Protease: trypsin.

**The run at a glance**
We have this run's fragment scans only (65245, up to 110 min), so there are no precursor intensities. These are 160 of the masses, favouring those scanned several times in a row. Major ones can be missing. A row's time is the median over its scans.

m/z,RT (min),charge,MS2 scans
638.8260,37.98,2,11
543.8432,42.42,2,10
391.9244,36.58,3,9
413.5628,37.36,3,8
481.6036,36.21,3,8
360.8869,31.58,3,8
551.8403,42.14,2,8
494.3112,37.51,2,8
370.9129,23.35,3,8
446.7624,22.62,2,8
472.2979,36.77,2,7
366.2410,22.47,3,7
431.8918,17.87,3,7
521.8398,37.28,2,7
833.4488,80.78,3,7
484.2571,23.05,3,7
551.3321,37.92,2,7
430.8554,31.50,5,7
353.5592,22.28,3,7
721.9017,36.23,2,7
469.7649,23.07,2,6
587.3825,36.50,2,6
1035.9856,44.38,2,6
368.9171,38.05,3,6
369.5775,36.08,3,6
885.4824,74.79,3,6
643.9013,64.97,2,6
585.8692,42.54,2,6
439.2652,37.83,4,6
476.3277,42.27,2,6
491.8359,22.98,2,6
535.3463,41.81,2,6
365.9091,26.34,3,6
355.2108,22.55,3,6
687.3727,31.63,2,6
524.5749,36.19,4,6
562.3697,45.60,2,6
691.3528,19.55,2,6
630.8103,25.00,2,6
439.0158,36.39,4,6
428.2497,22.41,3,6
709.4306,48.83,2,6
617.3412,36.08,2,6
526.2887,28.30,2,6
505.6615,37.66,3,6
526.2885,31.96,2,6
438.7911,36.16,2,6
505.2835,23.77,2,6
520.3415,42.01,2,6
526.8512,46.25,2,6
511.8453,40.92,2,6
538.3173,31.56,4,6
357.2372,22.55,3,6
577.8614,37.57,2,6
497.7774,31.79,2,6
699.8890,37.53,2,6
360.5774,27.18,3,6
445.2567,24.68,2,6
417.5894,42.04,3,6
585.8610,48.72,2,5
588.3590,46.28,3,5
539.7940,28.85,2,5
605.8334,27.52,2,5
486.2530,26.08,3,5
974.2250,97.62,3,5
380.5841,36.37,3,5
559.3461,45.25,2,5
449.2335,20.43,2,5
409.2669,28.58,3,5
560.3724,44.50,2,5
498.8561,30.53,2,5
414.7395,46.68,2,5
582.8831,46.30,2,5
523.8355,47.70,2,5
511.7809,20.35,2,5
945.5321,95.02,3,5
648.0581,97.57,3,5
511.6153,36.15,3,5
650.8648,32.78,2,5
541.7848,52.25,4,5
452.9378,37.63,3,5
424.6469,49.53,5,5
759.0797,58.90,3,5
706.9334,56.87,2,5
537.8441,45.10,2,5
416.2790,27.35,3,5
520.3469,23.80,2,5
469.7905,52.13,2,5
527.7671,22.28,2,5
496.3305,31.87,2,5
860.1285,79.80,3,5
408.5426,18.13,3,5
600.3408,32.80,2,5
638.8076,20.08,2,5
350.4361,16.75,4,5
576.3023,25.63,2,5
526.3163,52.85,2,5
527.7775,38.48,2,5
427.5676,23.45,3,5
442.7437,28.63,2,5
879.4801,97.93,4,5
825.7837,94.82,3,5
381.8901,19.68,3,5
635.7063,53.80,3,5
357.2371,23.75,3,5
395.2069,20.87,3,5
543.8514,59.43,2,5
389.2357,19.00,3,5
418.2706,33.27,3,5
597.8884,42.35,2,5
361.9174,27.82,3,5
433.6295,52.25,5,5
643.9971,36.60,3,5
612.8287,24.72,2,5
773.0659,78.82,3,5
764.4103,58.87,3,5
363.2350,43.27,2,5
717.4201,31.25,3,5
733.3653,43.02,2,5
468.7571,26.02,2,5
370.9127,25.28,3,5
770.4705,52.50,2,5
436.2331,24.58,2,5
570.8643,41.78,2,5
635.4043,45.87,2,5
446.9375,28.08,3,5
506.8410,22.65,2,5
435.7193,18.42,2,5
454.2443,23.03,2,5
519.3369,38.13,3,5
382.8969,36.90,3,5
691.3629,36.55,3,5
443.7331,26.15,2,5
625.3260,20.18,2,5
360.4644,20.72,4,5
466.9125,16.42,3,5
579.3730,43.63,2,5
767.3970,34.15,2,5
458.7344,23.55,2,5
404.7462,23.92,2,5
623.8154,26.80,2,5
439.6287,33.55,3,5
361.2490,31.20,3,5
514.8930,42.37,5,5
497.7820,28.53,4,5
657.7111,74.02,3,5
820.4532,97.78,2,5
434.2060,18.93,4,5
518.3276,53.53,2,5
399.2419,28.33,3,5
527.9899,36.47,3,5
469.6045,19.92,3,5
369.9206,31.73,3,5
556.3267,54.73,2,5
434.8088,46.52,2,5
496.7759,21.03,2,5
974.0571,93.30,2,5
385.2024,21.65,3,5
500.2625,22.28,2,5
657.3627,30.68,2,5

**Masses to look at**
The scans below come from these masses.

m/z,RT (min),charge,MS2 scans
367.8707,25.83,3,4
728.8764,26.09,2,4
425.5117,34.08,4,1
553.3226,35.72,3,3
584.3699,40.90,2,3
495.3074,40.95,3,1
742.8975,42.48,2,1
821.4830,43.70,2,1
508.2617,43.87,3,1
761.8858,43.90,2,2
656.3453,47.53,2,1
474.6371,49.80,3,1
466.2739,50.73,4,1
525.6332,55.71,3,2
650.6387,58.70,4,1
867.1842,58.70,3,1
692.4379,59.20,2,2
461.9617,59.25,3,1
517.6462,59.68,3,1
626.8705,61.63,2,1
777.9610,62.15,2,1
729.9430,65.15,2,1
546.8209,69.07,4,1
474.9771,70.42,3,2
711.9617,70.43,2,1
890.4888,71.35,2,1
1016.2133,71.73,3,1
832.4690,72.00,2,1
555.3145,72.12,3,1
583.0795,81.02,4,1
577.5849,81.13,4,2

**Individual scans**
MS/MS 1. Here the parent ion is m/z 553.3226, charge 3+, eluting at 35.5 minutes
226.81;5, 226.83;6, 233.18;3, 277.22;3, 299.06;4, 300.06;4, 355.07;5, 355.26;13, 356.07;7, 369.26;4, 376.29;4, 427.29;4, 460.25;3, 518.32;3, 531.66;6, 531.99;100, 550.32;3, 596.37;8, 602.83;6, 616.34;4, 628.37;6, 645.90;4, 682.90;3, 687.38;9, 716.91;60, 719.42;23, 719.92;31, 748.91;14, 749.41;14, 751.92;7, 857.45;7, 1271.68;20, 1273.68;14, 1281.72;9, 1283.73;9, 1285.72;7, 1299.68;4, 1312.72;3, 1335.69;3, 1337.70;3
Best candidate: [TMTpro]-K[TMTpro]M[Oxidation]SAGVGVER (0.90)
Ions assigned:
226.81;5 ?, 226.83;6 ?, 233.18;3 ?, 277.22;3 ?, 299.06;4 ?, 300.06;4 ?, 355.07;5 ?, 355.26;13 ?, 356.07;7 ?, 369.26;4 b1++, 376.29;4 ?, 427.29;4 ?, 460.25;3 y4+, 518.32;3 ?, 531.66;6 ?, 531.99;100 parent-CH4SO+++, 550.32;3 b5++, 596.37;8 ?, 602.83;6 ?, 616.34;4 y6+, 628.37;6 b7++, 645.90;4 ?, 682.90;3 ?, 687.38;9 y7+, 716.91;60 ?, 719.42;23 ?, 719.92;31 ?, 748.91;14 ?, 749.41;14 ?, 751.92;7 ?, 857.45;7 y9-CH4SO+, 1271.68;20 ?, 1273.68;14 ?, 1281.72;9 ?, 1283.73;9 ?, 1285.72;7 ?, 1299.68;4 ?, 1312.72;3 ?, 1335.69;3 ?, 1337.70;3 ?

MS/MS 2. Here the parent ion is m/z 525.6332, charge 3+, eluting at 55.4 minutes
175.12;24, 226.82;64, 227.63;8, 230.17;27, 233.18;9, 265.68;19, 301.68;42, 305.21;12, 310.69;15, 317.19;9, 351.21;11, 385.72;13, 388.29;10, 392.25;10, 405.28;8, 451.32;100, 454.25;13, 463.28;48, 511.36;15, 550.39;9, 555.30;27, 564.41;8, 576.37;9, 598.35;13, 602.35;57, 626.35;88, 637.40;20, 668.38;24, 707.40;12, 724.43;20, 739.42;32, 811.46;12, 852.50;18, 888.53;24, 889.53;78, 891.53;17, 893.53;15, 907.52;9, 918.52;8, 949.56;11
Best candidate: [TMTpro]-SAYPLALTHAAR (0.90)
Ions assigned:
175.12;24 y1+, 226.82;64 ?, 227.63;8 y4++, 230.17;27 ?, 233.18;9 ?, 265.68;19 ?, 301.68;42 ?, 305.21;12 whole tag, 310.69;15 ?, 317.19;9 y3+, 351.21;11 ?, 385.72;13 ?, 388.29;10 ?, 392.25;10 b1+, 405.28;8 ?, 451.32;100 ?, 454.25;13 y4+, 463.28;48 b2+, 511.36;15 ?, 550.39;9 ?, 555.30;27 y5+, 564.41;8 ?, 576.37;9 ?, 598.35;13 a3+, 602.35;57 ?, 626.35;88 b3+, 637.40;20 ?, 668.38;24 y6+, 707.40;12 ?, 724.43;20 ?, 739.42;32 y7+, 811.46;12 ?, 852.50;18 y8+, 888.53;24 ?, 889.53;78 ?, 891.53;17 ?, 893.53;15 ?, 907.52;9 b6+, 918.52;8 ?, 949.56;11 y9+

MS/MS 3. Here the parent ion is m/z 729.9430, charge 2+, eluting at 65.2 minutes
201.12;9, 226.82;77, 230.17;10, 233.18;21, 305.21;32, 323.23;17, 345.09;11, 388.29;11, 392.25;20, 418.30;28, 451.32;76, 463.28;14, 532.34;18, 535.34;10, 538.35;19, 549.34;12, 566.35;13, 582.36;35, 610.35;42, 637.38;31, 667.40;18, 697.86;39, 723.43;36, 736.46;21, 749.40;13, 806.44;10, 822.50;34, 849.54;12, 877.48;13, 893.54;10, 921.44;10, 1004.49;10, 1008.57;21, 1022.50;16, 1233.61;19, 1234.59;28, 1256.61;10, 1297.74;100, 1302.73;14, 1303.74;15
Best candidate: [TMTpro]-SAFIVADK[TMTpro] (0.99)
Ions assigned:
201.12;9 ?, 226.82;77 ?, 230.17;10 ?, 233.18;21 ?, 305.21;32 whole tag, 323.23;17 ?, 345.09;11 ?, 388.29;11 ?, 392.25;20 b1+, 418.30;28 ?, 451.32;76 y1+, 463.28;14 b2+, 532.34;18 ?, 535.34;10 ?, 538.35;19 ?, 549.34;12 ?, 566.35;13 y2+, 582.36;35 a3+, 610.35;42 b3+, 637.38;31 y3+, 667.40;18 ?, 697.86;39 ?, 723.43;36 b4+, 736.46;21 y4+, 749.40;13 ?, 806.44;10 ?, 822.50;34 b5+, 849.54;12 y5+, 877.48;13 ?, 893.54;10 b6+, 921.44;10 ?, 1004.49;10 ?, 1008.57;21 b7+, 1022.50;16 ?, 1233.61;19 ?, 1234.59;28 ?, 1256.61;10 ?, 1297.74;100 ?, 1302.73;14 ?, 1303.74;15 ?

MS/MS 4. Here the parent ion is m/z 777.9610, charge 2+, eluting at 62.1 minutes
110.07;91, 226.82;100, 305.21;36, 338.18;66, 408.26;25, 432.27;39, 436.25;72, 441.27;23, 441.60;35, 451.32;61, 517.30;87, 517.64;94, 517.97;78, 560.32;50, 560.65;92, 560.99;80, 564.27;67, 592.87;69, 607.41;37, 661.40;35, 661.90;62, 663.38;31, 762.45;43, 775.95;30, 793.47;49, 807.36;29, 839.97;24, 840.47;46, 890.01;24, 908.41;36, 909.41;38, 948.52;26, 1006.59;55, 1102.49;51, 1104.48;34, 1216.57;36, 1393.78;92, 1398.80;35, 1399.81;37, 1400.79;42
Best candidate: [TMTpro]-MIGGVGEGVK[TMTpro] (0.99)
Ions assigned:
110.07;91 ?, 226.82;100 ?, 305.21;36 whole tag, 338.18;66 ?, 408.26;25 a1+, 432.27;39 ?, 436.25;72 b1+, 441.27;23 ?, 441.60;35 ?, 451.32;61 y1+, 517.30;87 ?, 517.64;94 ?, 517.97;78 ?, 560.32;50 ?, 560.65;92 ?, 560.99;80 ?, 564.27;67 ?, 592.87;69 ?, 607.41;37 y3+, 661.40;35 ?, 661.90;62 ?, 663.38;31 b4+, 762.45;43 b5+, 775.95;30 ?, 793.47;49 y5+, 807.36;29 ?, 839.97;24 ?, 840.47;46 ?, 890.01;24 ?, 908.41;36 ?, 909.41;38 ?, 948.52;26 b7+, 1006.59;55 y8+, 1102.49;51 ?, 1104.48;34 ?, 1216.57;36 ?, 1393.78;92 ?, 1398.80;35 ?, 1399.81;37 ?, 1400.79;42 ?
Likely interfering peptide: [TMTpro]-K[TMTpro]FAQTHIDEVIIGHTNEPEYR, 4+, precursor 777.17. Ions: 338.18 (y2+), 564.27 (y4+), 807.36 (y6+), 908.41 (y7+), 1102.49 (y9+)

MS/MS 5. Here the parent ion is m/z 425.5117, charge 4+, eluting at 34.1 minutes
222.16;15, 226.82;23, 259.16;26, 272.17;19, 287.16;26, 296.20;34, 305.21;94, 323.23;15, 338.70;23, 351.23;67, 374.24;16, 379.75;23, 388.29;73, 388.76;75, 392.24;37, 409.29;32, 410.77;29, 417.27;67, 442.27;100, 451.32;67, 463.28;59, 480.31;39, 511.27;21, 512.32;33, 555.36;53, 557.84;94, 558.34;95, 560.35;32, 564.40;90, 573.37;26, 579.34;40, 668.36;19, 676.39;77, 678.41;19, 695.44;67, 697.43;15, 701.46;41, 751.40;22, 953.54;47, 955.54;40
Best candidate: [TMTpro]-SAQK[TMTpro]PGLHPR (0.99)
Ions assigned:
222.16;15 ?, 226.82;23 ?, 259.16;26 ?, 272.17;19 y2+, 287.16;26 ?, 296.20;34 ?, 305.21;94 whole tag, 323.23;15 ?, 338.70;23 y6++, 351.23;67 ?, 374.24;16 ?, 379.75;23 ?, 388.29;73 ?, 388.76;75 ?, 392.24;37 b1+, 409.29;32 ?, 410.77;29 ?, 417.27;67 ?, 442.27;100 ?, 451.32;67 ?, 463.28;59 b2+, 480.31;39 ?, 511.27;21 ?, 512.32;33 b4++, 555.36;53 ?, 557.84;94 ?, 558.34;95 ?, 560.35;32 ?, 564.40;90 ?, 573.37;26 ?, 579.34;40 y5+, 668.36;19 ?, 676.39;77 y6+, 678.41;19 ?, 695.44;67 ?, 697.43;15 ?, 701.46;41 ?, 751.40;22 ?, 953.54;47 ?, 955.54;40 ?

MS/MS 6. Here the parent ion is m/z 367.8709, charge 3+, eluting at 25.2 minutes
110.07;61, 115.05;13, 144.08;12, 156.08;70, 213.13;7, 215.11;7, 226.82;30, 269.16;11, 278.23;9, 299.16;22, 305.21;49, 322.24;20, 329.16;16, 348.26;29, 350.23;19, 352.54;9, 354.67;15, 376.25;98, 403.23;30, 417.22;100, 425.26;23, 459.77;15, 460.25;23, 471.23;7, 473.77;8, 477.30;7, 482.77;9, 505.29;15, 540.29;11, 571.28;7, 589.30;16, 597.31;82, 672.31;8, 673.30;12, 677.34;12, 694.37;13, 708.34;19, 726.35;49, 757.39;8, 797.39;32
Best candidate: [TMTpro]-AEGDRLH (0.99)
Ions assigned:
110.07;61 imm. H, 115.05;13 ?, 144.08;12 ?, 156.08;70 y1+, 213.13;7 y3++, 215.11;7 ?, 226.82;30 ?, 269.16;11 y2+, 278.23;9 ?, 299.16;22 y5++, 305.21;49 whole tag, 322.24;20 ?, 329.16;16 int GDR, 348.26;29 a1+, 350.23;19 ?, 352.54;9 ?, 354.67;15 y6-H2O++, 376.25;98 b1+, 403.23;30 ?, 417.22;100 b5++, 425.26;23 y3+, 459.77;15 ?, 460.25;23 ?, 471.23;7 ?, 473.77;8 b6++, 477.30;7 a2+, 482.77;9 ?, 505.29;15 b2+, 540.29;11 y4+, 571.28;7 ?, 589.30;16 ?, 597.31;82 y5+, 672.31;8 ?, 673.30;12 ?, 677.34;12 b4+, 694.37;13 ?, 708.34;19 y6-H2O+, 726.35;49 y6+, 757.39;8 ?, 797.39;32 ?

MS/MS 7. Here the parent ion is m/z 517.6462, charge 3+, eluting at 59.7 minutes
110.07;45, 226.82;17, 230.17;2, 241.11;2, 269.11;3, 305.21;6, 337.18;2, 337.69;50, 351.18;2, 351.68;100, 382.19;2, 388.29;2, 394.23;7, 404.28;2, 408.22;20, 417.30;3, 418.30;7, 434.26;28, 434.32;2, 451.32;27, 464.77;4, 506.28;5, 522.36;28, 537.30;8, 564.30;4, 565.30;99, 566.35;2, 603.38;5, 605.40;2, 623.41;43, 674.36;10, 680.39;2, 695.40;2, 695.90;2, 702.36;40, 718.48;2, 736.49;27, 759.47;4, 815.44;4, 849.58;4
Best candidate: [TMTpro]-EMHLLTAK[TMTpro] (0.99)
Ions assigned:
110.07;45 imm. H, 226.82;17 ?, 230.17;2 ?, 241.11;2 int MH-CO, 269.11;3 int MH, 305.21;6 whole tag, 337.18;2 ?, 337.69;50 ?, 351.18;2 ?, 351.68;100 b3++, 382.19;2 int MHL, 388.29;2 ?, 394.23;7 ?, 404.28;2 ?, 408.22;20 b4++, 417.30;3 ?, 418.30;7 ?, 434.26;28 b1+, 434.32;2 ?, 451.32;27 y1+, 464.77;4 b5++, 506.28;5 b6-H2O++, 522.36;28 y2+, 537.30;8 a2+, 564.30;4 ?, 565.30;99 b2+, 566.35;2 ?, 603.38;5 ?, 605.40;2 y3-H2O+, 623.41;43 y3+, 674.36;10 a3+, 680.39;2 ?, 695.40;2 ?, 695.90;2 ?, 702.36;40 b3+, 718.48;2 y4-H2O+, 736.49;27 y4+, 759.47;4 ?, 815.44;4 b4+, 849.58;4 y5+

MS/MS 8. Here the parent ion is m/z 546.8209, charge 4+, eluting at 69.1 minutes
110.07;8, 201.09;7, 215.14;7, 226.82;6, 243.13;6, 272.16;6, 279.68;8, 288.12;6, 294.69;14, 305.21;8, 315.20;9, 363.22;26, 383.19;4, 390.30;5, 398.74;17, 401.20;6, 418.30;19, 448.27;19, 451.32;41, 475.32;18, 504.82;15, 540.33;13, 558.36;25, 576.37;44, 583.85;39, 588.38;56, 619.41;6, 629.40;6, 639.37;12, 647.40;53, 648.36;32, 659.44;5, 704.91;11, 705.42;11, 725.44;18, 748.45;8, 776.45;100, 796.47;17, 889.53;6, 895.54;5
Best candidate: [TMTpro]-LGTAEIESALVAHHK[TMTpro] (0.99)
Ions assigned:
110.07;8 imm. H, 201.09;7 int AE, 215.14;7 int EI-CO, 226.82;6 ?, 243.13;6 int EI, 272.16;6 int SAL, 279.68;8 ?, 288.12;6 int ESA, 294.69;14 y2++, 305.21;8 whole tag, 315.20;9 ?, 363.22;26 y3++, 383.19;4 ?, 390.30;5 a1+, 398.74;17 y4++, 401.20;6 int IESA, 418.30;19 b1+, 448.27;19 y5++, 451.32;41 y1+, 475.32;18 b2+, 504.82;15 y6++, 540.33;13 y7++, 558.36;25 b3-H2O+, 576.37;44 b3+, 583.85;39 y8++, 588.38;56 y2+, 619.41;6 a4+, 629.40;6 b4-H2O+, 639.37;12 y9-H2O++, 647.40;53 b4+, 648.36;32 ?, 659.44;5 ?, 704.91;11 y10++, 705.42;11 y10++ isotope, 725.44;18 y3+, 748.45;8 a5+, 776.45;100 b5+, 796.47;17 y4+, 889.53;6 b6+, 895.54;5 y5+

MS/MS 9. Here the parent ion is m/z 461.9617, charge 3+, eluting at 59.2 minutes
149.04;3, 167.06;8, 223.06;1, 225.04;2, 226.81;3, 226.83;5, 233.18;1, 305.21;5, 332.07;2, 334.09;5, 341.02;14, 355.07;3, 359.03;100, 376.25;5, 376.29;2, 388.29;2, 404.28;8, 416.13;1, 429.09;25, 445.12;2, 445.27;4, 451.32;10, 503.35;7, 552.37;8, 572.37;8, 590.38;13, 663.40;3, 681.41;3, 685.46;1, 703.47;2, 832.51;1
Best candidate: [TMTpro]-VVSIETK[TMTpro] (0.99)
Ions assigned:
149.04;3 ?, 167.06;8 ?, 223.06;1 ?, 225.04;2 ?, 226.81;3 ?, 226.83;5 ?, 233.18;1 ?, 305.21;5 whole tag, 332.07;2 ?, 334.09;5 ?, 341.02;14 ?, 355.07;3 ?, 359.03;100 ?, 376.25;5 ?, 376.29;2 a1+, 388.29;2 ?, 404.28;8 b1+, 416.13;1 ?, 429.09;25 ?, 445.12;2 ?, 445.27;4 ?, 451.32;10 y1+, 503.35;7 b2+, 552.37;8 y2+, 572.37;8 b3-H2O+, 590.38;13 b3+, 663.40;3 y3-H2O+, 681.41;3 y3+, 685.46;1 b4-H2O+, 703.47;2 b4+, 832.51;1 b5+

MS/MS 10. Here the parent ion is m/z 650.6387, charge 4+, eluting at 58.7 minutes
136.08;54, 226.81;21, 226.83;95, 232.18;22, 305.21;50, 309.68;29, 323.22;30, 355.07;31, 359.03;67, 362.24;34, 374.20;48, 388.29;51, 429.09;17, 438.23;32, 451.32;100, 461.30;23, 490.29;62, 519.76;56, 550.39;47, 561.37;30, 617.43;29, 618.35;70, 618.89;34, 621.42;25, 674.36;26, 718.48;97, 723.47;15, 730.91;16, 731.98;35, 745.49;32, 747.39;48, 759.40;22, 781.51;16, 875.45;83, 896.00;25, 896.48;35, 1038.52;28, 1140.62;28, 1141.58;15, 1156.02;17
Best candidate: [TMTpro]-GQQEQYVALK[TMTpro]QPAVK[TMTpro] (0.99)
Ions assigned:
136.08;54 imm. Y, 226.81;21 ?, 226.83;95 ?, 232.18;22 ?, 305.21;50 whole tag, 309.68;29 ?, 323.22;30 ?, 355.07;31 ?, 359.03;67 ?, 362.24;34 b1+, 374.20;48 ?, 388.29;51 ?, 429.09;17 ?, 438.23;32 ?, 451.32;100 y1+, 461.30;23 ?, 490.29;62 b2+, 519.76;56 ?, 550.39;47 y2+, 561.37;30 int K[TMTpro]Q, 617.43;29 int ALK[TMTpro], 618.35;70 b3+, 618.89;34 ?, 621.42;25 y3+, 674.36;26 ?, 718.48;97 y4+, 723.47;15 y8-NH3++, 730.91;16 ?, 731.98;35 y8++, 745.49;32 int ALK[TMTpro]Q, 747.39;48 b4+, 759.40;22 ?, 781.51;16 y9++, 875.45;83 b5+, 896.00;25 ?, 896.48;35 ?, 1038.52;28 b6+, 1140.62;28 ?, 1141.58;15 ?, 1156.02;17 ?

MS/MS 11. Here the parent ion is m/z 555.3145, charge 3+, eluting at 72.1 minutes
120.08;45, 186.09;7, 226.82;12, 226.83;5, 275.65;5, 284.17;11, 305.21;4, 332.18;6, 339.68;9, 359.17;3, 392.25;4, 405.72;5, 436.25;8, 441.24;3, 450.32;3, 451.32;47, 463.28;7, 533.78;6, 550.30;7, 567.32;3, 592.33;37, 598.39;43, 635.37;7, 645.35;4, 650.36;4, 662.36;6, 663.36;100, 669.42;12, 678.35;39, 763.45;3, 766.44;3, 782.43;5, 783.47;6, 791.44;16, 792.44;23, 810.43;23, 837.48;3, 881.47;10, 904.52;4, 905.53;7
Best candidate: [TMTpro]-SAEAFANAFK[TMTpro] (0.99)
Ions assigned:
120.08;45 imm. F, 186.09;7 int AN, 226.82;12 ?, 226.83;5 ?, 275.65;5 ?, 284.17;11 ?, 305.21;4 whole tag, 332.18;6 ?, 339.68;9 ?, 359.17;3 ?, 392.25;4 b1+, 405.72;5 ?, 436.25;8 ?, 441.24;3 ?, 450.32;3 ?, 451.32;47 y1+, 463.28;7 b2+, 533.78;6 ?, 550.30;7 ?, 567.32;3 ?, 592.33;37 b3+, 598.39;43 y2+, 635.37;7 a4+, 645.35;4 b4-H2O+, 650.36;4 ?, 662.36;6 ?, 663.36;100 b4+, 669.42;12 y3+, 678.35;39 ?, 763.45;3 ?, 766.44;3 y4-NH3+, 782.43;5 a5+, 783.47;6 y4+, 791.44;16 ?, 792.44;23 ?, 810.43;23 b5+, 837.48;3 y5-NH3+, 881.47;10 b6+, 904.52;4 ?, 905.53;7 ?

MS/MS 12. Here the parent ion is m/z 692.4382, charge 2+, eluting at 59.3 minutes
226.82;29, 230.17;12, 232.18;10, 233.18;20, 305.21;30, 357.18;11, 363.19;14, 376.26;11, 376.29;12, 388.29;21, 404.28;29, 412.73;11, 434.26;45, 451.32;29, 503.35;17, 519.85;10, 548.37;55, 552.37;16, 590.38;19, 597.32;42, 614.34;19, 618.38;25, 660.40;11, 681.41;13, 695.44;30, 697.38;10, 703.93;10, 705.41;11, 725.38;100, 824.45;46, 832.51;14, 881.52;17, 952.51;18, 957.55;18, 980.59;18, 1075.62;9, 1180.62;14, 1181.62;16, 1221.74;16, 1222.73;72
The same neutral mass as scan 9, at another charge and at about the same time. Recurring here: that scan's b1+, b2+, b3+, b5+, y1+, y2+ and y3+.
Best candidate: [TMTpro]-VVSIETK[TMTpro] (0.99)
Ions assigned:
226.82;29 ?, 230.17;12 ?, 232.18;10 ?, 233.18;20 ?, 305.21;30 whole tag, 357.18;11 ?, 363.19;14 ?, 376.26;11 ?, 376.29;12 a1+, 388.29;21 ?, 404.28;29 b1+, 412.73;11 ?, 434.26;45 ?, 451.32;29 y1+, 503.35;17 b2+, 519.85;10 ?, 548.37;55 ?, 552.37;16 y2+, 590.38;19 b3+, 597.32;42 ?, 614.34;19 ?, 618.38;25 ?, 660.40;11 ?, 681.41;13 y3+, 695.44;30 ?, 697.38;10 ?, 703.93;10 ?, 705.41;11 ?, 725.38;100 ?, 824.45;46 ?, 832.51;14 b5+, 881.52;17 y5+, 952.51;18 ?, 957.55;18 ?, 980.59;18 y6+, 1075.62;9 ?, 1180.62;14 ?, 1181.62;16 ?, 1221.74;16 ?, 1222.73;72 ?

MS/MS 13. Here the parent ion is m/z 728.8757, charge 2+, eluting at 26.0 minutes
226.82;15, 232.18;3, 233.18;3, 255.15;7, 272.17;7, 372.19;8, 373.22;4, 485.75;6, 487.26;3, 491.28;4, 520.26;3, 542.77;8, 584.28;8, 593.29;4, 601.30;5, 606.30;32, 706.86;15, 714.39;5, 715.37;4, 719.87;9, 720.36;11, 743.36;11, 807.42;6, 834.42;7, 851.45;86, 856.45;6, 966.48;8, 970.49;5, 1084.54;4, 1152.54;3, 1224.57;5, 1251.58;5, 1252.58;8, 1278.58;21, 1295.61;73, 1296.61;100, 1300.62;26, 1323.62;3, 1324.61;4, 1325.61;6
Best candidate: [TMTpro]-GEDHINNTPR (0.99)
Ions assigned:
226.82;15 ?, 232.18;3 ?, 233.18;3 ?, 255.15;7 y2-NH3+, 272.17;7 y2+, 372.19;8 ?, 373.22;4 y3+, 485.75;6 b6++, 487.26;3 y4+, 491.28;4 b2+, 520.26;3 ?, 542.77;8 b7++, 584.28;8 y5-NH3+, 593.29;4 b8++, 601.30;5 y5+, 606.30;32 b3+, 706.86;15 ?, 714.39;5 y6+, 715.37;4 a4+, 719.87;9 parent-H2O++, 720.36;11 parent-NH3++, 743.36;11 b4+, 807.42;6 ?, 834.42;7 y7-NH3+, 851.45;86 y7+, 856.45;6 b5+, 966.48;8 y8+, 970.49;5 b6+, 1084.54;4 b7+, 1152.54;3 ?, 1224.57;5 ?, 1251.58;5 ?, 1252.58;8 ?, 1278.58;21 ?, 1295.61;73 ?, 1296.61;100 ?, 1300.62;26 ?, 1323.62;3 ?, 1324.61;4 ?, 1325.61;6 ?

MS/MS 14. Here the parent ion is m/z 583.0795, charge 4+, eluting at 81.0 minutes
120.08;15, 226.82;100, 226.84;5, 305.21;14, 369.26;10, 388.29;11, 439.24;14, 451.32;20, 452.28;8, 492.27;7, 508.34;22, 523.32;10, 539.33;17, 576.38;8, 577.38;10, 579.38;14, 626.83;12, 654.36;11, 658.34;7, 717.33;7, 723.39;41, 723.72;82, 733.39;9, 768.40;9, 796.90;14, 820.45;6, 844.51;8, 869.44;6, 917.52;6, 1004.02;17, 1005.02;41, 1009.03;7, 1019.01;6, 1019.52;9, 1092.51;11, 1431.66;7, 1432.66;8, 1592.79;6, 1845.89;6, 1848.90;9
Best candidate: [TMTpro]-K[TMTpro]PQDLFDEFAGK[TMTpro] + a sodium ion in place of a proton (+21.982 Da) (site open) (0.90)
Ions assigned:
120.08;15 imm. F, 226.82;100 ?, 226.84;5 ?, 305.21;14 whole tag, 369.26;10 b1++, 388.29;11 ?, 439.24;14 y5++, 451.32;20 y1+, 452.28;8 ?, 492.27;7 ?, 508.34;22 y2+, 523.32;10 ?, 539.33;17 b4++, 576.38;8 ?, 577.38;10 ?, 579.38;14 y3+, 626.83;12 y8++, 654.36;11 ?, 658.34;7 ?, 717.33;7 ?, 723.39;41 ?, 723.72;82 ?, 733.39;9 ?, 768.40;9 ?, 796.90;14 y11++, 820.45;6 ?, 844.51;8 ?, 869.44;6 ?, 917.52;6 ?, 1004.02;17 ?, 1005.02;41 ?, 1009.03;7 ?, 1019.01;6 ?, 1019.52;9 ?, 1092.51;11 ?, 1431.66;7 ?, 1432.66;8 ?, 1592.79;6 y11+, 1845.89;6 ?, 1848.90;9 ?

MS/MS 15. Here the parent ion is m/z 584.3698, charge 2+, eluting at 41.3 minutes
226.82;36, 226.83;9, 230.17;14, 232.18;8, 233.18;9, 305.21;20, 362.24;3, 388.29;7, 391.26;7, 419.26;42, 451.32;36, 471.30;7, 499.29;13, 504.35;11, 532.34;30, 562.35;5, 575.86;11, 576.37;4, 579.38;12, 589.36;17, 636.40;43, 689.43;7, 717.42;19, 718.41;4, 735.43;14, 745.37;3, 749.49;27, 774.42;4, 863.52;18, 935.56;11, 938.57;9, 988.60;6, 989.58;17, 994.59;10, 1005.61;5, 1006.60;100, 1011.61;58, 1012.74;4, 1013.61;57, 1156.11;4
Best candidate: not identified

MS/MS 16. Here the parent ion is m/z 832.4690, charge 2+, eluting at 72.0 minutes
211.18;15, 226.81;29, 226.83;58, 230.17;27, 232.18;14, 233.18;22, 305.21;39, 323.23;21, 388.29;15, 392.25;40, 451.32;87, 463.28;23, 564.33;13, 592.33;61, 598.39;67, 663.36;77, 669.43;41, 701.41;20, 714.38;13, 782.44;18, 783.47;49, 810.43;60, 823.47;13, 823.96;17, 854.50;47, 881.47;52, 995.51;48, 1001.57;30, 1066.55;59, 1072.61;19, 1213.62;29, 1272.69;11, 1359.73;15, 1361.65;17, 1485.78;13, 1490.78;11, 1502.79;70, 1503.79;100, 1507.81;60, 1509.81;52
The same neutral mass as scan 11, in a different charge state and at about the same time. Shared peaks include scan 11's b3+, b4+, b5+, b6+, y1+, y2+, y3+ and y4+.
Best candidate: [TMTpro]-SAEAFANAFK[TMTpro] (0.99)
Ions assigned:
211.18;15 ?, 226.81;29 ?, 226.83;58 ?, 230.17;27 ?, 232.18;14 ?, 233.18;22 ?, 305.21;39 whole tag, 323.23;21 ?, 388.29;15 ?, 392.25;40 b1+, 451.32;87 y1+, 463.28;23 b2+, 564.33;13 a3+, 592.33;61 b3+, 598.39;67 y2+, 663.36;77 b4+, 669.43;41 y3+, 701.41;20 ?, 714.38;13 ?, 782.44;18 a5+, 783.47;49 y4+, 810.43;60 b5+, 823.47;13 parent-H2O++, 823.96;17 parent-NH3++, 854.50;47 y5+, 881.47;52 b6+, 995.51;48 b7+, 1001.57;30 y6+, 1066.55;59 b8+, 1072.61;19 y7+, 1213.62;29 b9+, 1272.69;11 y9+, 1359.73;15 ?, 1361.65;17 ?, 1485.78;13 ?, 1490.78;11 ?, 1502.79;70 ?, 1503.79;100 ?, 1507.81;60 ?, 1509.81;52 ?

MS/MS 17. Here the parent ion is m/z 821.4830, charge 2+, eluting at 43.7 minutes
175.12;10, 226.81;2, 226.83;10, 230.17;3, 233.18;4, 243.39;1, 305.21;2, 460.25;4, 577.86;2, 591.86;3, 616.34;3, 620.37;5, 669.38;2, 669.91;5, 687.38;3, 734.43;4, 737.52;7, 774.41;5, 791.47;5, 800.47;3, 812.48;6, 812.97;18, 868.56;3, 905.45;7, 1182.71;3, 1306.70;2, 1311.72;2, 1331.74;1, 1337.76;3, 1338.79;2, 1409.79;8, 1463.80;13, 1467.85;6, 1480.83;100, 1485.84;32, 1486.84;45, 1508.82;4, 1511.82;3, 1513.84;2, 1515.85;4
Relative to scan 1, this peptide measures about 15.99 Da lighter. Recurring here: that scan's y4+, y6+ and y7+. Moved by the same mass, divided by the ion's charge: scan 1's b7++ to 620.37.
Best candidate: [TMTpro]-K[TMTpro]MSAGVGVER (0.99)
Ions assigned:
175.12;10 y1+, 226.81;2 ?, 226.83;10 ?, 230.17;3 ?, 233.18;4 ?, 243.39;1 ?, 305.21;2 whole tag, 460.25;4 y4+, 577.86;2 ?, 591.86;3 b6++, 616.34;3 y6+, 620.37;5 b7++, 669.38;2 ?, 669.91;5 b8++, 687.38;3 y7+, 734.43;4 b9++, 737.52;7 b1+, 774.41;5 y8+, 791.47;5 ?, 800.47;3 ?, 812.48;6 parent-H2O++, 812.97;18 parent-NH3++, 868.56;3 b2+, 905.45;7 y9+, 1182.71;3 b6+, 1306.70;2 ?, 1311.72;2 ?, 1331.74;1 ?, 1337.76;3 ?, 1338.79;2 b8+, 1409.79;8 ?, 1463.80;13 ?, 1467.85;6 b9+, 1480.83;100 ?, 1485.84;32 ?, 1486.84;45 ?, 1508.82;4 ?, 1511.82;3 ?, 1513.84;2 ?, 1515.85;4 ?

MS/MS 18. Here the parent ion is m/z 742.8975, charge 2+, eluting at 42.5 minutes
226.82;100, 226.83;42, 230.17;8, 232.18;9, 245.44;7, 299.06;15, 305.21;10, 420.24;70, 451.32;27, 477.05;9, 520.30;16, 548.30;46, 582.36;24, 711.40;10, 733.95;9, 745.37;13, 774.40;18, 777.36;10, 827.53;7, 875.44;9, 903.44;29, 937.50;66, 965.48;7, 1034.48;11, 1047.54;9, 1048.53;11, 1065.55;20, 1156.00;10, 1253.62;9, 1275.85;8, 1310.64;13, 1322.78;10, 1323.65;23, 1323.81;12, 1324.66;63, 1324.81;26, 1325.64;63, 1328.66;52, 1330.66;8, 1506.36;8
Best candidate: [TMTpro]-DQPEEMK[TMTpro] (0.99)
Ions assigned:
226.82;100 ?, 226.83;42 ?, 230.17;8 ?, 232.18;9 ?, 245.44;7 ?, 299.06;15 ?, 305.21;10 whole tag, 420.24;70 b1+, 451.32;27 y1+, 477.05;9 ?, 520.30;16 a2+, 548.30;46 b2+, 582.36;24 y2+, 711.40;10 y3+, 733.95;9 ?, 745.37;13 ?, 774.40;18 b4+, 777.36;10 ?, 827.53;7 ?, 875.44;9 a5+, 903.44;29 b5+, 937.50;66 y5+, 965.48;7 ?, 1034.48;11 b6+, 1047.54;9 y6-H2O+, 1048.53;11 y6-NH3+, 1065.55;20 y6+, 1156.00;10 ?, 1253.62;9 ?, 1275.85;8 ?, 1310.64;13 ?, 1322.78;10 ?, 1323.65;23 ?, 1323.81;12 ?, 1324.66;63 ?, 1324.81;26 ?, 1325.64;63 ?, 1328.66;52 ?, 1330.66;8 ?, 1506.36;8 ?

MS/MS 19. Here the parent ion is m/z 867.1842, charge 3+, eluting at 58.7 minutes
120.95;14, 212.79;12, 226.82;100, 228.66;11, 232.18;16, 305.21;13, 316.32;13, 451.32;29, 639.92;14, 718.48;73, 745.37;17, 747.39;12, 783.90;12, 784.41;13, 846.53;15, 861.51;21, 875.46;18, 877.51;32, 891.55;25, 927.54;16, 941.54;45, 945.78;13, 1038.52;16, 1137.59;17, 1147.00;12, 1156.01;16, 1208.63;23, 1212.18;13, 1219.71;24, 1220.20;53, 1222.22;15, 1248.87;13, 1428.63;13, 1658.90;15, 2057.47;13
The same neutral mass as scan 10, in a different charge state and at about the same time. Shared peaks include that scan's b4+, b5+, b6+, y1+ and y4+.
Best candidate: [TMTpro]-GQQEQYVALK[TMTpro]QPAVK[TMTpro] (0.99)
Ions assigned:
120.95;14 ?, 212.79;12 ?, 226.82;100 ?, 228.66;11 ?, 232.18;16 ?, 305.21;13 whole tag, 316.32;13 ?, 451.32;29 y1+, 639.92;14 y6++, 718.48;73 y4+, 745.37;17 ?, 747.39;12 b4+, 783.90;12 ?, 784.41;13 ?, 846.53;15 y5+, 861.51;21 parent-NH3+++, 875.46;18 b5+, 877.51;32 b10++, 891.55;25 ?, 927.54;16 ?, 941.54;45 b11++, 945.78;13 ?, 1038.52;16 b6+, 1137.59;17 b7+, 1147.00;12 ?, 1156.01;16 ?, 1208.63;23 b8+, 1212.18;13 ?, 1219.71;24 ?, 1220.20;53 ?, 1222.22;15 ?, 1248.87;13 ?, 1428.63;13 ?, 1658.90;15 ?, 2057.47;13 ?

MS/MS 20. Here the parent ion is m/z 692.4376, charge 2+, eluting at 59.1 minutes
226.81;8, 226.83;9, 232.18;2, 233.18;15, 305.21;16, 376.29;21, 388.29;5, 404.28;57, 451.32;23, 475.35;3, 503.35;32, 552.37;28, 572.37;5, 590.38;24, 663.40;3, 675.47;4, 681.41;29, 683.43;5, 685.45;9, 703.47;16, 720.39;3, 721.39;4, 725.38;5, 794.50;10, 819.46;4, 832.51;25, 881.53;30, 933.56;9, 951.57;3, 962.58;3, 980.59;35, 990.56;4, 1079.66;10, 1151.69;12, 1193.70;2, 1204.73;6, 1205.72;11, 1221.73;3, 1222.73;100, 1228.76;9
Same precursor as scan 12 and at about the same time. The peaks in common include that scan's b2+, b3+, b5+, y1+, y2+, y3+, y5+ and y6+.
Best candidate: [TMTpro]-VVSIETK[TMTpro] (0.99)
Ions assigned:
226.81;8 ?, 226.83;9 ?, 232.18;2 ?, 233.18;15 ?, 305.21;16 whole tag, 376.29;21 a1+, 388.29;5 ?, 404.28;57 b1+, 451.32;23 y1+, 475.35;3 a2+, 503.35;32 b2+, 552.37;28 y2+, 572.37;5 b3-H2O+, 590.38;24 b3+, 663.40;3 y3-H2O+, 675.47;4 a4+, 681.41;29 y3+, 683.43;5 parent-H2O++, 685.45;9 b4-H2O+, 703.47;16 b4+, 720.39;3 ?, 721.39;4 ?, 725.38;5 ?, 794.50;10 y4+, 819.46;4 ?, 832.51;25 b5+, 881.53;30 y5+, 933.56;9 b6+, 951.57;3 ?, 962.58;3 y6-H2O+, 980.59;35 y6+, 990.56;4 ?, 1079.66;10 ?, 1151.69;12 ?, 1193.70;2 ?, 1204.73;6 ?, 1205.72;11 ?, 1221.73;3 ?, 1222.73;100 ?, 1228.76;9 ?

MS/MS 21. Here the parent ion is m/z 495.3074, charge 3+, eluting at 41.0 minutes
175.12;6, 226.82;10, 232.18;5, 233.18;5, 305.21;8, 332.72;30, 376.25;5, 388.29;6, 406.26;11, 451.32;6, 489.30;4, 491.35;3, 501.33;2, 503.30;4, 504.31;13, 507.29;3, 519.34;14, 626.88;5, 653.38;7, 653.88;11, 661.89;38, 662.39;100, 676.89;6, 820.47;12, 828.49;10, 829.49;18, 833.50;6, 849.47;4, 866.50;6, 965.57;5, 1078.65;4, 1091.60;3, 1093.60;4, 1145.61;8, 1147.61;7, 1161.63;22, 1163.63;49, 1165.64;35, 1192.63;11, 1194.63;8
Best candidate: [TMTpro]-TIVSDK[TMTpro]GR (0.99)
Ions assigned:
175.12;6 y1+, 226.82;10 ?, 232.18;5 ?, 233.18;5 ?, 305.21;8 whole tag, 332.72;30 y3++, 376.25;5 ?, 388.29;6 ?, 406.26;11 b1+, 451.32;6 ?, 489.30;4 parent-H2O+++, 491.35;3 a2+, 501.33;2 b2-H2O+, 503.30;4 ?, 504.31;13 ?, 507.29;3 ?, 519.34;14 b2+, 626.88;5 ?, 653.38;7 ?, 653.88;11 ?, 661.89;38 ?, 662.39;100 ?, 676.89;6 ?, 820.47;12 b5+, 828.49;10 ?, 829.49;18 ?, 833.50;6 ?, 849.47;4 y5-NH3+, 866.50;6 y5+, 965.57;5 y6+, 1078.65;4 y7+, 1091.60;3 ?, 1093.60;4 ?, 1145.61;8 ?, 1147.61;7 ?, 1161.63;22 ?, 1163.63;49 ?, 1165.64;35 ?, 1192.63;11 ?, 1194.63;8 ?

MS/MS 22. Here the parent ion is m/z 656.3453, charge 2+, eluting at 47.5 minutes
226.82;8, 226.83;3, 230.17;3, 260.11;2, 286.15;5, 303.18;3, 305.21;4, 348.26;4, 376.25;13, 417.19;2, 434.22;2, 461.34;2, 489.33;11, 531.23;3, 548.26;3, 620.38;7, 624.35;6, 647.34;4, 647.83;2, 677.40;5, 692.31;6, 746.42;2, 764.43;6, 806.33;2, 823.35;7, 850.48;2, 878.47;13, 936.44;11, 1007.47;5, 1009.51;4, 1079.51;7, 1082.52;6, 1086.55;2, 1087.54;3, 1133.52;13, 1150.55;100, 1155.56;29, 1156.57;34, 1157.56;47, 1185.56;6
Best candidate: [TMTpro]-ALMGSNMQR (0.99)
Ions assigned:
226.82;8 ?, 226.83;3 ?, 230.17;3 ?, 260.11;2 ?, 286.15;5 y2-NH3+, 303.18;3 y2+, 305.21;4 whole tag, 348.26;4 a1+, 376.25;13 b1+, 417.19;2 y3-NH3+, 434.22;2 y3+, 461.34;2 a2+, 489.33;11 b2+, 531.23;3 y4-NH3+, 548.26;3 y4+, 620.38;7 b3+, 624.35;6 ?, 647.34;4 parent-H2O++, 647.83;2 parent-NH3++, 677.40;5 b4+, 692.31;6 y6+, 746.42;2 b5-H2O+, 764.43;6 b5+, 806.33;2 y7-NH3+, 823.35;7 y7+, 850.48;2 a6+, 878.47;13 b6+, 936.44;11 y8+, 1007.47;5 ?, 1009.51;4 b7+, 1079.51;7 ?, 1082.52;6 ?, 1086.55;2 ?, 1087.54;3 ?, 1133.52;13 ?, 1150.55;100 ?, 1155.56;29 ?, 1156.57;34 ?, 1157.56;47 ?, 1185.56;6 ?

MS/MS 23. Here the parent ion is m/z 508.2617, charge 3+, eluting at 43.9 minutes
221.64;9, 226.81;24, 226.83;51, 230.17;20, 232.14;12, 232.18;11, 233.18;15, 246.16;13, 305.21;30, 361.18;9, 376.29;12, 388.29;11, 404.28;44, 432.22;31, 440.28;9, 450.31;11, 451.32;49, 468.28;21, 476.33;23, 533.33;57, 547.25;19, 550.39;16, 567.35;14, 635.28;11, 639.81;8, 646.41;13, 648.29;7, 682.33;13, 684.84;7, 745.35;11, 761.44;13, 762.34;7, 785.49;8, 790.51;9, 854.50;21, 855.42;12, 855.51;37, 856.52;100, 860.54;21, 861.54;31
Best candidate: [TMTpro]-VEIDNTDAEGR (0.99)
Ions assigned:
221.64;9 ?, 226.81;24 ?, 226.83;51 ?, 230.17;20 ?, 232.14;12 y2+, 232.18;11 ?, 233.18;15 ?, 246.16;13 ?, 305.21;30 whole tag, 361.18;9 y3+, 376.29;12 a1+, 388.29;11 ?, 404.28;44 b1+, 432.22;31 y4+, 440.28;9 ?, 450.31;11 ?, 451.32;49 ?, 468.28;21 ?, 476.33;23 ?, 533.33;57 b2+, 547.25;19 y5+, 550.39;16 ?, 567.35;14 ?, 635.28;11 ?, 639.81;8 ?, 646.41;13 b3+, 648.29;7 y6+, 682.33;13 ?, 684.84;7 ?, 745.35;11 ?, 761.44;13 ?, 762.34;7 y7+, 785.49;8 ?, 790.51;9 ?, 854.50;21 ?, 855.42;12 ?, 855.51;37 ?, 856.52;100 ?, 860.54;21 ?, 861.54;31 ?

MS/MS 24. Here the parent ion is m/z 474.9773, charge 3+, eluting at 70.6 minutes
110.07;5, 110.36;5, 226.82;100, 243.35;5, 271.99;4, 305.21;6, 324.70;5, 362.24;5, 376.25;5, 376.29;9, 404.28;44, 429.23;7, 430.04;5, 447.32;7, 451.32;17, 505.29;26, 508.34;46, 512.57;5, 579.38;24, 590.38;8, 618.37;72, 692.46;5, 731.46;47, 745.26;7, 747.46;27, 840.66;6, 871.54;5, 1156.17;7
Best candidate: [TMTpro]-EALILAGK[TMTpro] (0.99)
Ions assigned:
110.07;5 ?, 110.36;5 ?, 226.82;100 ?, 243.35;5 ?, 271.99;4 ?, 305.21;6 whole tag, 324.70;5 ?, 362.24;5 ?, 376.25;5 ?, 376.29;9 ?, 404.28;44 ?, 429.23;7 ?, 430.04;5 ?, 447.32;7 ?, 451.32;17 y1+, 505.29;26 b2+, 508.34;46 y2+, 512.57;5 ?, 579.38;24 y3+, 590.38;8 a3+, 618.37;72 b3+, 692.46;5 y4+, 731.46;47 b4+, 745.26;7 ?, 747.46;27 ?, 840.66;6 ?, 871.54;5 ?, 1156.17;7 ?

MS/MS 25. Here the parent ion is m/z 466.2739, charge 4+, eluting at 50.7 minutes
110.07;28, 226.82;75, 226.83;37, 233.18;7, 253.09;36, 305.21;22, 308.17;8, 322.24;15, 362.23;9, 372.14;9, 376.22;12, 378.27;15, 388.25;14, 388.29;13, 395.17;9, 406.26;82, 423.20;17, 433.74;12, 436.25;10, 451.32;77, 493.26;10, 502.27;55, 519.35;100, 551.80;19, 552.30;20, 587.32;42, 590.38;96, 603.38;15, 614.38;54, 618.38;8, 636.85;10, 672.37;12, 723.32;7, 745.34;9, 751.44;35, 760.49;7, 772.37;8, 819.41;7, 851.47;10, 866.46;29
Best candidate: [TMTpro]-TLAVAVHN[Deamidated]HYK[TMTpro] (0.99)
Ions assigned:
110.07;28 imm. H, 226.82;75 ?, 226.83;37 ?, 233.18;7 ?, 253.09;36 int HN[Deamidated], 305.21;22 whole tag, 308.17;8 int AVH, 322.24;15 ?, 362.23;9 ?, 372.14;9 ?, 376.22;12 y3++, 378.27;15 a1+, 388.25;14 ?, 388.29;13 ?, 395.17;9 ?, 406.26;82 b1+, 423.20;17 int AVHN[Deamidated], 433.74;12 y4++, 436.25;10 ?, 451.32;77 y1+, 493.26;10 ?, 502.27;55 y5++, 519.35;100 b2+, 551.80;19 y6++, 552.30;20 y6++ isotope, 587.32;42 y7++, 590.38;96 b3+, 603.38;15 ?, 614.38;54 y2+, 618.38;8 ?, 636.85;10 y8++, 672.37;12 y9++, 723.32;7 ?, 745.34;9 ?, 751.44;35 y3+, 760.49;7 b5+, 772.37;8 ?, 819.41;7 ?, 851.47;10 ?, 866.46;29 y4+

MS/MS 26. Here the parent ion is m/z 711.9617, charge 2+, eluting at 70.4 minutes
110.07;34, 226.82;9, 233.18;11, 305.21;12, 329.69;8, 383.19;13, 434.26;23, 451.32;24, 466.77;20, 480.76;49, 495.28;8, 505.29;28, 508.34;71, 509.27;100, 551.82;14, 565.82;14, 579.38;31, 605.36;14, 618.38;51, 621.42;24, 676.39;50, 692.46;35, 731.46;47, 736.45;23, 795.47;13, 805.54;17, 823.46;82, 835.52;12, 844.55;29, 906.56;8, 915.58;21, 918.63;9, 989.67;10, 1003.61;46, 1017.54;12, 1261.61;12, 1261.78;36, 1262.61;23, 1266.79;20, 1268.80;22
Same neutral mass as scan 24, at another charge and at about the same time. The peaks in common include scan 24's b2+, b3+, b4+, y1+, y2+, y3+ and y4+.
Best candidate: [TMTpro]-EALILAGK[TMTpro] (0.99)
Ions assigned:
110.07;34 ?, 226.82;9 ?, 233.18;11 ?, 305.21;12 whole tag, 329.69;8 ?, 383.19;13 ?, 434.26;23 b1+, 451.32;24 y1+, 466.77;20 ?, 480.76;49 ?, 495.28;8 ?, 505.29;28 b2+, 508.34;71 y2+, 509.27;100 ?, 551.82;14 ?, 565.82;14 ?, 579.38;31 y3+, 605.36;14 ?, 618.38;51 b3+, 621.42;24 ?, 676.39;50 ?, 692.46;35 y4+, 731.46;47 b4+, 736.45;23 ?, 795.47;13 ?, 805.54;17 y5+, 823.46;82 ?, 835.52;12 ?, 844.55;29 b5+, 906.56;8 ?, 915.58;21 b6+, 918.63;9 y6+, 989.67;10 y7+, 1003.61;46 ?, 1017.54;12 ?, 1261.61;12 ?, 1261.78;36 ?, 1262.61;23 ?, 1266.79;20 ?, 1268.80;22 ?
Likely interfering peptide: [TMTpro]-QATAFHGIPAVDLGK[TMTpro], 3+, precursor 711.75. Ions: 605.36 (b3+), 621.42 (y3+), 676.39 (b4+), 736.45 (y4+), 823.46 (b5+), 835.52 (y5+), 906.56 (y6+), 1003.61 (y7+), 1017.54 (b7+)

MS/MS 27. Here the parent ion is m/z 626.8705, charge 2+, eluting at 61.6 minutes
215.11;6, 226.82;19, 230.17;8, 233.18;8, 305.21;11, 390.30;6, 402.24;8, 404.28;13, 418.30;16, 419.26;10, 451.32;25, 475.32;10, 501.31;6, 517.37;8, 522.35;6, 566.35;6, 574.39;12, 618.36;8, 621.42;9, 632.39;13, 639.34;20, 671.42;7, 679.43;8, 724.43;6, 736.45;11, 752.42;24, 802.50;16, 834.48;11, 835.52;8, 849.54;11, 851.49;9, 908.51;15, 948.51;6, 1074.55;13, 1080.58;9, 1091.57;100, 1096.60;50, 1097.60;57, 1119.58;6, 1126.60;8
Best candidate: [TMTpro]-NYGIVGLGR (0.99)
Ions assigned:
215.11;6 y2-NH3+, 226.82;19 ?, 230.17;8 ?, 233.18;8 ?, 305.21;11 whole tag, 390.30;6 ?, 402.24;8 y4+, 404.28;13 ?, 418.30;16 ?, 419.26;10 b1+, 451.32;25 ?, 475.32;10 ?, 501.31;6 y5+, 517.37;8 ?, 522.35;6 ?, 566.35;6 ?, 574.39;12 ?, 618.36;8 parent-NH3++, 621.42;9 ?, 632.39;13 ?, 639.34;20 b3+, 671.42;7 y7+, 679.43;8 ?, 724.43;6 a4+, 736.45;11 ?, 752.42;24 b4+, 802.50;16 ?, 834.48;11 y8+, 835.52;8 ?, 849.54;11 ?, 851.49;9 b5+, 908.51;15 b6+, 948.51;6 ?, 1074.55;13 ?, 1080.58;9 ?, 1091.57;100 ?, 1096.60;50 ?, 1097.60;57 ?, 1119.58;6 ?, 1126.60;8 ?

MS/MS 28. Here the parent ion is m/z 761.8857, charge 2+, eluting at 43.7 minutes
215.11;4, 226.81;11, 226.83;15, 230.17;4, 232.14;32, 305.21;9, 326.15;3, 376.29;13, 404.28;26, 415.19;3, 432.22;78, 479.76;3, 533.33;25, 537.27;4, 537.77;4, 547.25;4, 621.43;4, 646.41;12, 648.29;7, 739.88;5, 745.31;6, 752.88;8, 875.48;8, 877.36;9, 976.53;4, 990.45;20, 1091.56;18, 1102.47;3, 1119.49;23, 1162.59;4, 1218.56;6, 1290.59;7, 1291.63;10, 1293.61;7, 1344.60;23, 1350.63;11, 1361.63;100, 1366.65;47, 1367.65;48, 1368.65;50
Same neutral mass as scan 23, at another charge and at about the same time. Shared peaks include that scan's b1+, b2+, b3+, y2+, y4+, y5+ and y6+.
Best candidate: [TMTpro]-VEIDNTDAEGR (0.99)
Ions assigned:
215.11;4 y2-NH3+, 226.81;11 ?, 226.83;15 ?, 230.17;4 ?, 232.14;32 y2+, 305.21;9 whole tag, 326.15;3 ?, 376.29;13 a1+, 404.28;26 b1+, 415.19;3 y4-NH3+, 432.22;78 y4+, 479.76;3 ?, 533.33;25 b2+, 537.27;4 ?, 537.77;4 ?, 547.25;4 y5+, 621.43;4 ?, 646.41;12 b3+, 648.29;7 y6+, 739.88;5 ?, 745.31;6 y7-NH3+, 752.88;8 parent-H2O++, 875.48;8 b5+, 877.36;9 y8+, 976.53;4 b6+, 990.45;20 y9+, 1091.56;18 b7+, 1102.47;3 y10-NH3+, 1119.49;23 y10+, 1162.59;4 b8+, 1218.56;6 ?, 1290.59;7 ?, 1291.63;10 b9+, 1293.61;7 ?, 1344.60;23 ?, 1350.63;11 ?, 1361.63;100 ?, 1366.65;47 ?, 1367.65;48 ?, 1368.65;50 ?

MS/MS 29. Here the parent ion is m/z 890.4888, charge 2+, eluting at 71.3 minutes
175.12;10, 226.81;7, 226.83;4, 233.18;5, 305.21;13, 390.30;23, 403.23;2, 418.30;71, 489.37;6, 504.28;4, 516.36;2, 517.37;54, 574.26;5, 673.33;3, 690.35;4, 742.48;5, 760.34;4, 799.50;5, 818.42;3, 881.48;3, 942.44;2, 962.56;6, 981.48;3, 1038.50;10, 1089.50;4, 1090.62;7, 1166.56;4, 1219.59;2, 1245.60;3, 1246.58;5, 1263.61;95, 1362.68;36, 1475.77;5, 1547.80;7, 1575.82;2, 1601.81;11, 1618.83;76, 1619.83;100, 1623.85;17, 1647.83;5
Best candidate: [TMTpro]-IVPQGYQWTVER (0.99)
Ions assigned:
175.12;10 y1+, 226.81;7 ?, 226.83;4 ?, 233.18;5 ?, 305.21;13 whole tag, 390.30;23 a1+, 403.23;2 y3+, 418.30;71 b1+, 489.37;6 a2+, 504.28;4 y4+, 516.36;2 ?, 517.37;54 b2+, 574.26;5 int PQGYQ, 673.33;3 y5-NH3+, 690.35;4 y5+, 742.48;5 b4+, 760.34;4 int PQGYQW, 799.50;5 b5+, 818.42;3 y6+, 881.48;3 parent-H2O++, 942.44;2 ?, 962.56;6 b6+, 981.48;3 y7+, 1038.50;10 y8+, 1089.50;4 ?, 1090.62;7 b7+, 1166.56;4 y9+, 1219.59;2 ?, 1245.60;3 y10-H2O+, 1246.58;5 y10-NH3+, 1263.61;95 y10+, 1362.68;36 y11+, 1475.77;5 ?, 1547.80;7 ?, 1575.82;2 ?, 1601.81;11 ?, 1618.83;76 ?, 1619.83;100 ?, 1623.85;17 ?, 1647.83;5 ?

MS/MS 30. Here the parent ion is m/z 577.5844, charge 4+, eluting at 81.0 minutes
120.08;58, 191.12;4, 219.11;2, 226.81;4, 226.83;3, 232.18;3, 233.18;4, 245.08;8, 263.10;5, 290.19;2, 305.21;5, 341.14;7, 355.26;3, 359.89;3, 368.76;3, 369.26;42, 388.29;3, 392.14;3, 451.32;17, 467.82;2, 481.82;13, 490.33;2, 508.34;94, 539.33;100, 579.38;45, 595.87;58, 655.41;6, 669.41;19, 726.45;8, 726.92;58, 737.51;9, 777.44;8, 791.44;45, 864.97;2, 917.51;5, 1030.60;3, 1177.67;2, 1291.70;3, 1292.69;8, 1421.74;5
Compared with scan 14, the neutral mass is about 21.98 Da lighter. Recurring here: scan 14's b1++, b4++, y1+, y2+ and y3+.
Best candidate: [TMTpro]-K[TMTpro]PQDLFDEFAGK[TMTpro] (0.99)
Ions assigned:
120.08;58 imm. F, 191.12;4 int FA-CO, 219.11;2 int FA, 226.81;4 ?, 226.83;3 ?, 232.18;3 ?, 233.18;4 ?, 245.08;8 int DE, 263.10;5 int FD, 290.19;2 y3++, 305.21;5 whole tag, 341.14;7 int PQD, 355.26;3 ?, 359.89;3 ?, 368.76;3 ?, 369.26;42 b1++, 388.29;3 ?, 392.14;3 int FDE, 451.32;17 y1+, 467.82;2 ?, 481.82;13 b3++, 490.33;2 y2-H2O+, 508.34;94 y2+, 539.33;100 b4++, 579.38;45 y3+, 595.87;58 b5++, 655.41;6 ?, 669.41;19 b6++, 726.45;8 y4+, 726.92;58 b7++, 737.51;9 b1+, 777.44;8 ?, 791.44;45 b8++, 864.97;2 b9++, 917.51;5 ?, 1030.60;3 ?, 1177.67;2 ?, 1291.70;3 ?, 1292.69;8 ?, 1421.74;5 ?

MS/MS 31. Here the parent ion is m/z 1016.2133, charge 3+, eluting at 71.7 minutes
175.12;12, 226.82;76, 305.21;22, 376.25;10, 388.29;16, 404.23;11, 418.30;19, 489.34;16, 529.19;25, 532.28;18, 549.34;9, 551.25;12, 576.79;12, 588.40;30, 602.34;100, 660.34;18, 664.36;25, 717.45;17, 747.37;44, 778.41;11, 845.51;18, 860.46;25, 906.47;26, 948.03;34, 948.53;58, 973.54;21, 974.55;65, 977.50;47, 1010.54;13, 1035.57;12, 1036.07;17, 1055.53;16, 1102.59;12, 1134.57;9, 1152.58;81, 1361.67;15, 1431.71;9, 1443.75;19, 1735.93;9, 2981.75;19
Best candidate: [TMTpro]-LMDNQAPTTSVK[TMTpro]PPSGPN[Deamidated]GAWLR (0.90)
Ions assigned:
175.12;12 y1+, 226.82;76 ?, 305.21;22 whole tag, 376.25;10 ?, 388.29;16 ?, 404.23;11 ?, 418.30;19 b1+, 489.34;16 ?, 529.19;25 ?, 532.28;18 ?, 549.34;9 b2+, 551.25;12 int PPSGPN[Deamidated], 576.79;12 y11++, 588.40;30 ?, 602.34;100 y5+, 660.34;18 ?, 664.36;25 b3+, 717.45;17 ?, 747.37;44 ?, 778.41;11 b4+, 845.51;18 ?, 860.46;25 ?, 906.47;26 b5+, 948.03;34 b12++, 948.53;58 b12++ isotope, 973.54;21 ?, 974.55;65 ?, 977.50;47 b6+, 1010.54;13 parent-NH3+++, 1035.57;12 y17++, 1036.07;17 y17++ isotope, 1055.53;16 y10+, 1102.59;12 ?, 1134.57;9 y11-H2O+, 1152.58;81 y11+, 1361.67;15 ?, 1431.71;9 ?, 1443.75;19 ?, 1735.93;9 ?, 2981.75;19 ?

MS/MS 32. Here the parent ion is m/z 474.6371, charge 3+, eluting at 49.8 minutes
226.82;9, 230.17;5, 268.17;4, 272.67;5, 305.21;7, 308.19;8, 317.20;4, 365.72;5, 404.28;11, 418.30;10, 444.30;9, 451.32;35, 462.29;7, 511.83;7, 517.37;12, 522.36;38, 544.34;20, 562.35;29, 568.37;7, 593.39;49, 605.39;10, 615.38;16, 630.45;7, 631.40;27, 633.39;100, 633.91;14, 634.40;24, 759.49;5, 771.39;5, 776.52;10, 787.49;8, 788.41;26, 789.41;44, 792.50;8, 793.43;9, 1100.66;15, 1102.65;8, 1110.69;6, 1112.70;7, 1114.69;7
Best candidate: [TMTpro]-VASAPVAAK[TMTpro] (0.99)
Ions assigned:
226.82;9 ?, 230.17;5 ?, 268.17;4 int APV, 272.67;5 ?, 305.21;7 whole tag, 308.19;8 ?, 317.20;4 ?, 365.72;5 ?, 404.28;11 b1+, 418.30;10 ?, 444.30;9 ?, 451.32;35 y1+, 462.29;7 ?, 511.83;7 ?, 517.37;12 ?, 522.36;38 y2+, 544.34;20 b3-H2O+, 562.35;29 b3+, 568.37;7 ?, 593.39;49 y3+, 605.39;10 a4+, 615.38;16 b4-H2O+, 630.45;7 ?, 631.40;27 ?, 633.39;100 b4+, 633.91;14 ?, 634.40;24 ?, 759.49;5 ?, 771.39;5 ?, 776.52;10 ?, 787.49;8 ?, 788.41;26 ?, 789.41;44 ?, 792.50;8 ?, 793.43;9 ?, 1100.66;15 ?, 1102.65;8 ?, 1110.69;6 ?, 1112.70;7 ?, 1114.69;7 ?

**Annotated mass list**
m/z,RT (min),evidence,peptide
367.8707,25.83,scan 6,[TMTpro]-AEGDRLH
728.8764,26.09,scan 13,[TMTpro]-GEDHINNTPR
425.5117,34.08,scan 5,[TMTpro]-SAQK[TMTpro]PGLHPR
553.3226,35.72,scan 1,[TMTpro]-K[TMTpro]M[Oxidation]SAGVGVER
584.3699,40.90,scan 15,not assigned
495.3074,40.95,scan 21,[TMTpro]-TIVSDK[TMTpro]GR
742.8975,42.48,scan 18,[TMTpro]-DQPEEMK[TMTpro]
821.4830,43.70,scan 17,[TMTpro]-K[TMTpro]MSAGVGVER
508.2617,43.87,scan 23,[TMTpro]-VEIDNTDAEGR
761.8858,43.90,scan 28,[TMTpro]-VEIDNTDAEGR
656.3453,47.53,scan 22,[TMTpro]-ALMGSNMQR
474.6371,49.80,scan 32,[TMTpro]-VASAPVAAK[TMTpro]
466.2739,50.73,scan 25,[TMTpro]-TLAVAVHN[Deamidated]HYK[TMTpro]
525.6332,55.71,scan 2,[TMTpro]-SAYPLALTHAAR
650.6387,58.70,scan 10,[TMTpro]-GQQEQYVALK[TMTpro]QPAVK[TMTpro]
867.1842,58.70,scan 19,[TMTpro]-GQQEQYVALK[TMTpro]QPAVK[TMTpro]
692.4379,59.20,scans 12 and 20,[TMTpro]-VVSIETK[TMTpro]
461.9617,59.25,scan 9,[TMTpro]-VVSIETK[TMTpro]
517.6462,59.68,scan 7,[TMTpro]-EMHLLTAK[TMTpro]
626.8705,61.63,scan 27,[TMTpro]-NYGIVGLGR
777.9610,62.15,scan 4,[TMTpro]-MIGGVGEGVK[TMTpro]
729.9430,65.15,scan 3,[TMTpro]-SAFIVADK[TMTpro]
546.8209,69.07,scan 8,[TMTpro]-LGTAEIESALVAHHK[TMTpro]
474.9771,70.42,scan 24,[TMTpro]-EALILAGK[TMTpro]
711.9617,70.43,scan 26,[TMTpro]-EALILAGK[TMTpro]
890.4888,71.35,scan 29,[TMTpro]-IVPQGYQWTVER
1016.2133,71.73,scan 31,[TMTpro]-LMDNQAPTTSVK[TMTpro]PPSGPN[Deamidated]GAWLR
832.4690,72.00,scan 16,[TMTpro]-SAEAFANAFK[TMTpro]
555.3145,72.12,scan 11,[TMTpro]-SAEAFANAFK[TMTpro]
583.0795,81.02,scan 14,"[TMTpro]-K[TMTpro]PQDLFDEFAGK[TMTpro], carrying a sodium ion in place of a proton (+21.982 Da) at an undetermined site"
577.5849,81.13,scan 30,[TMTpro]-K[TMTpro]PQDLFDEFAGK[TMTpro]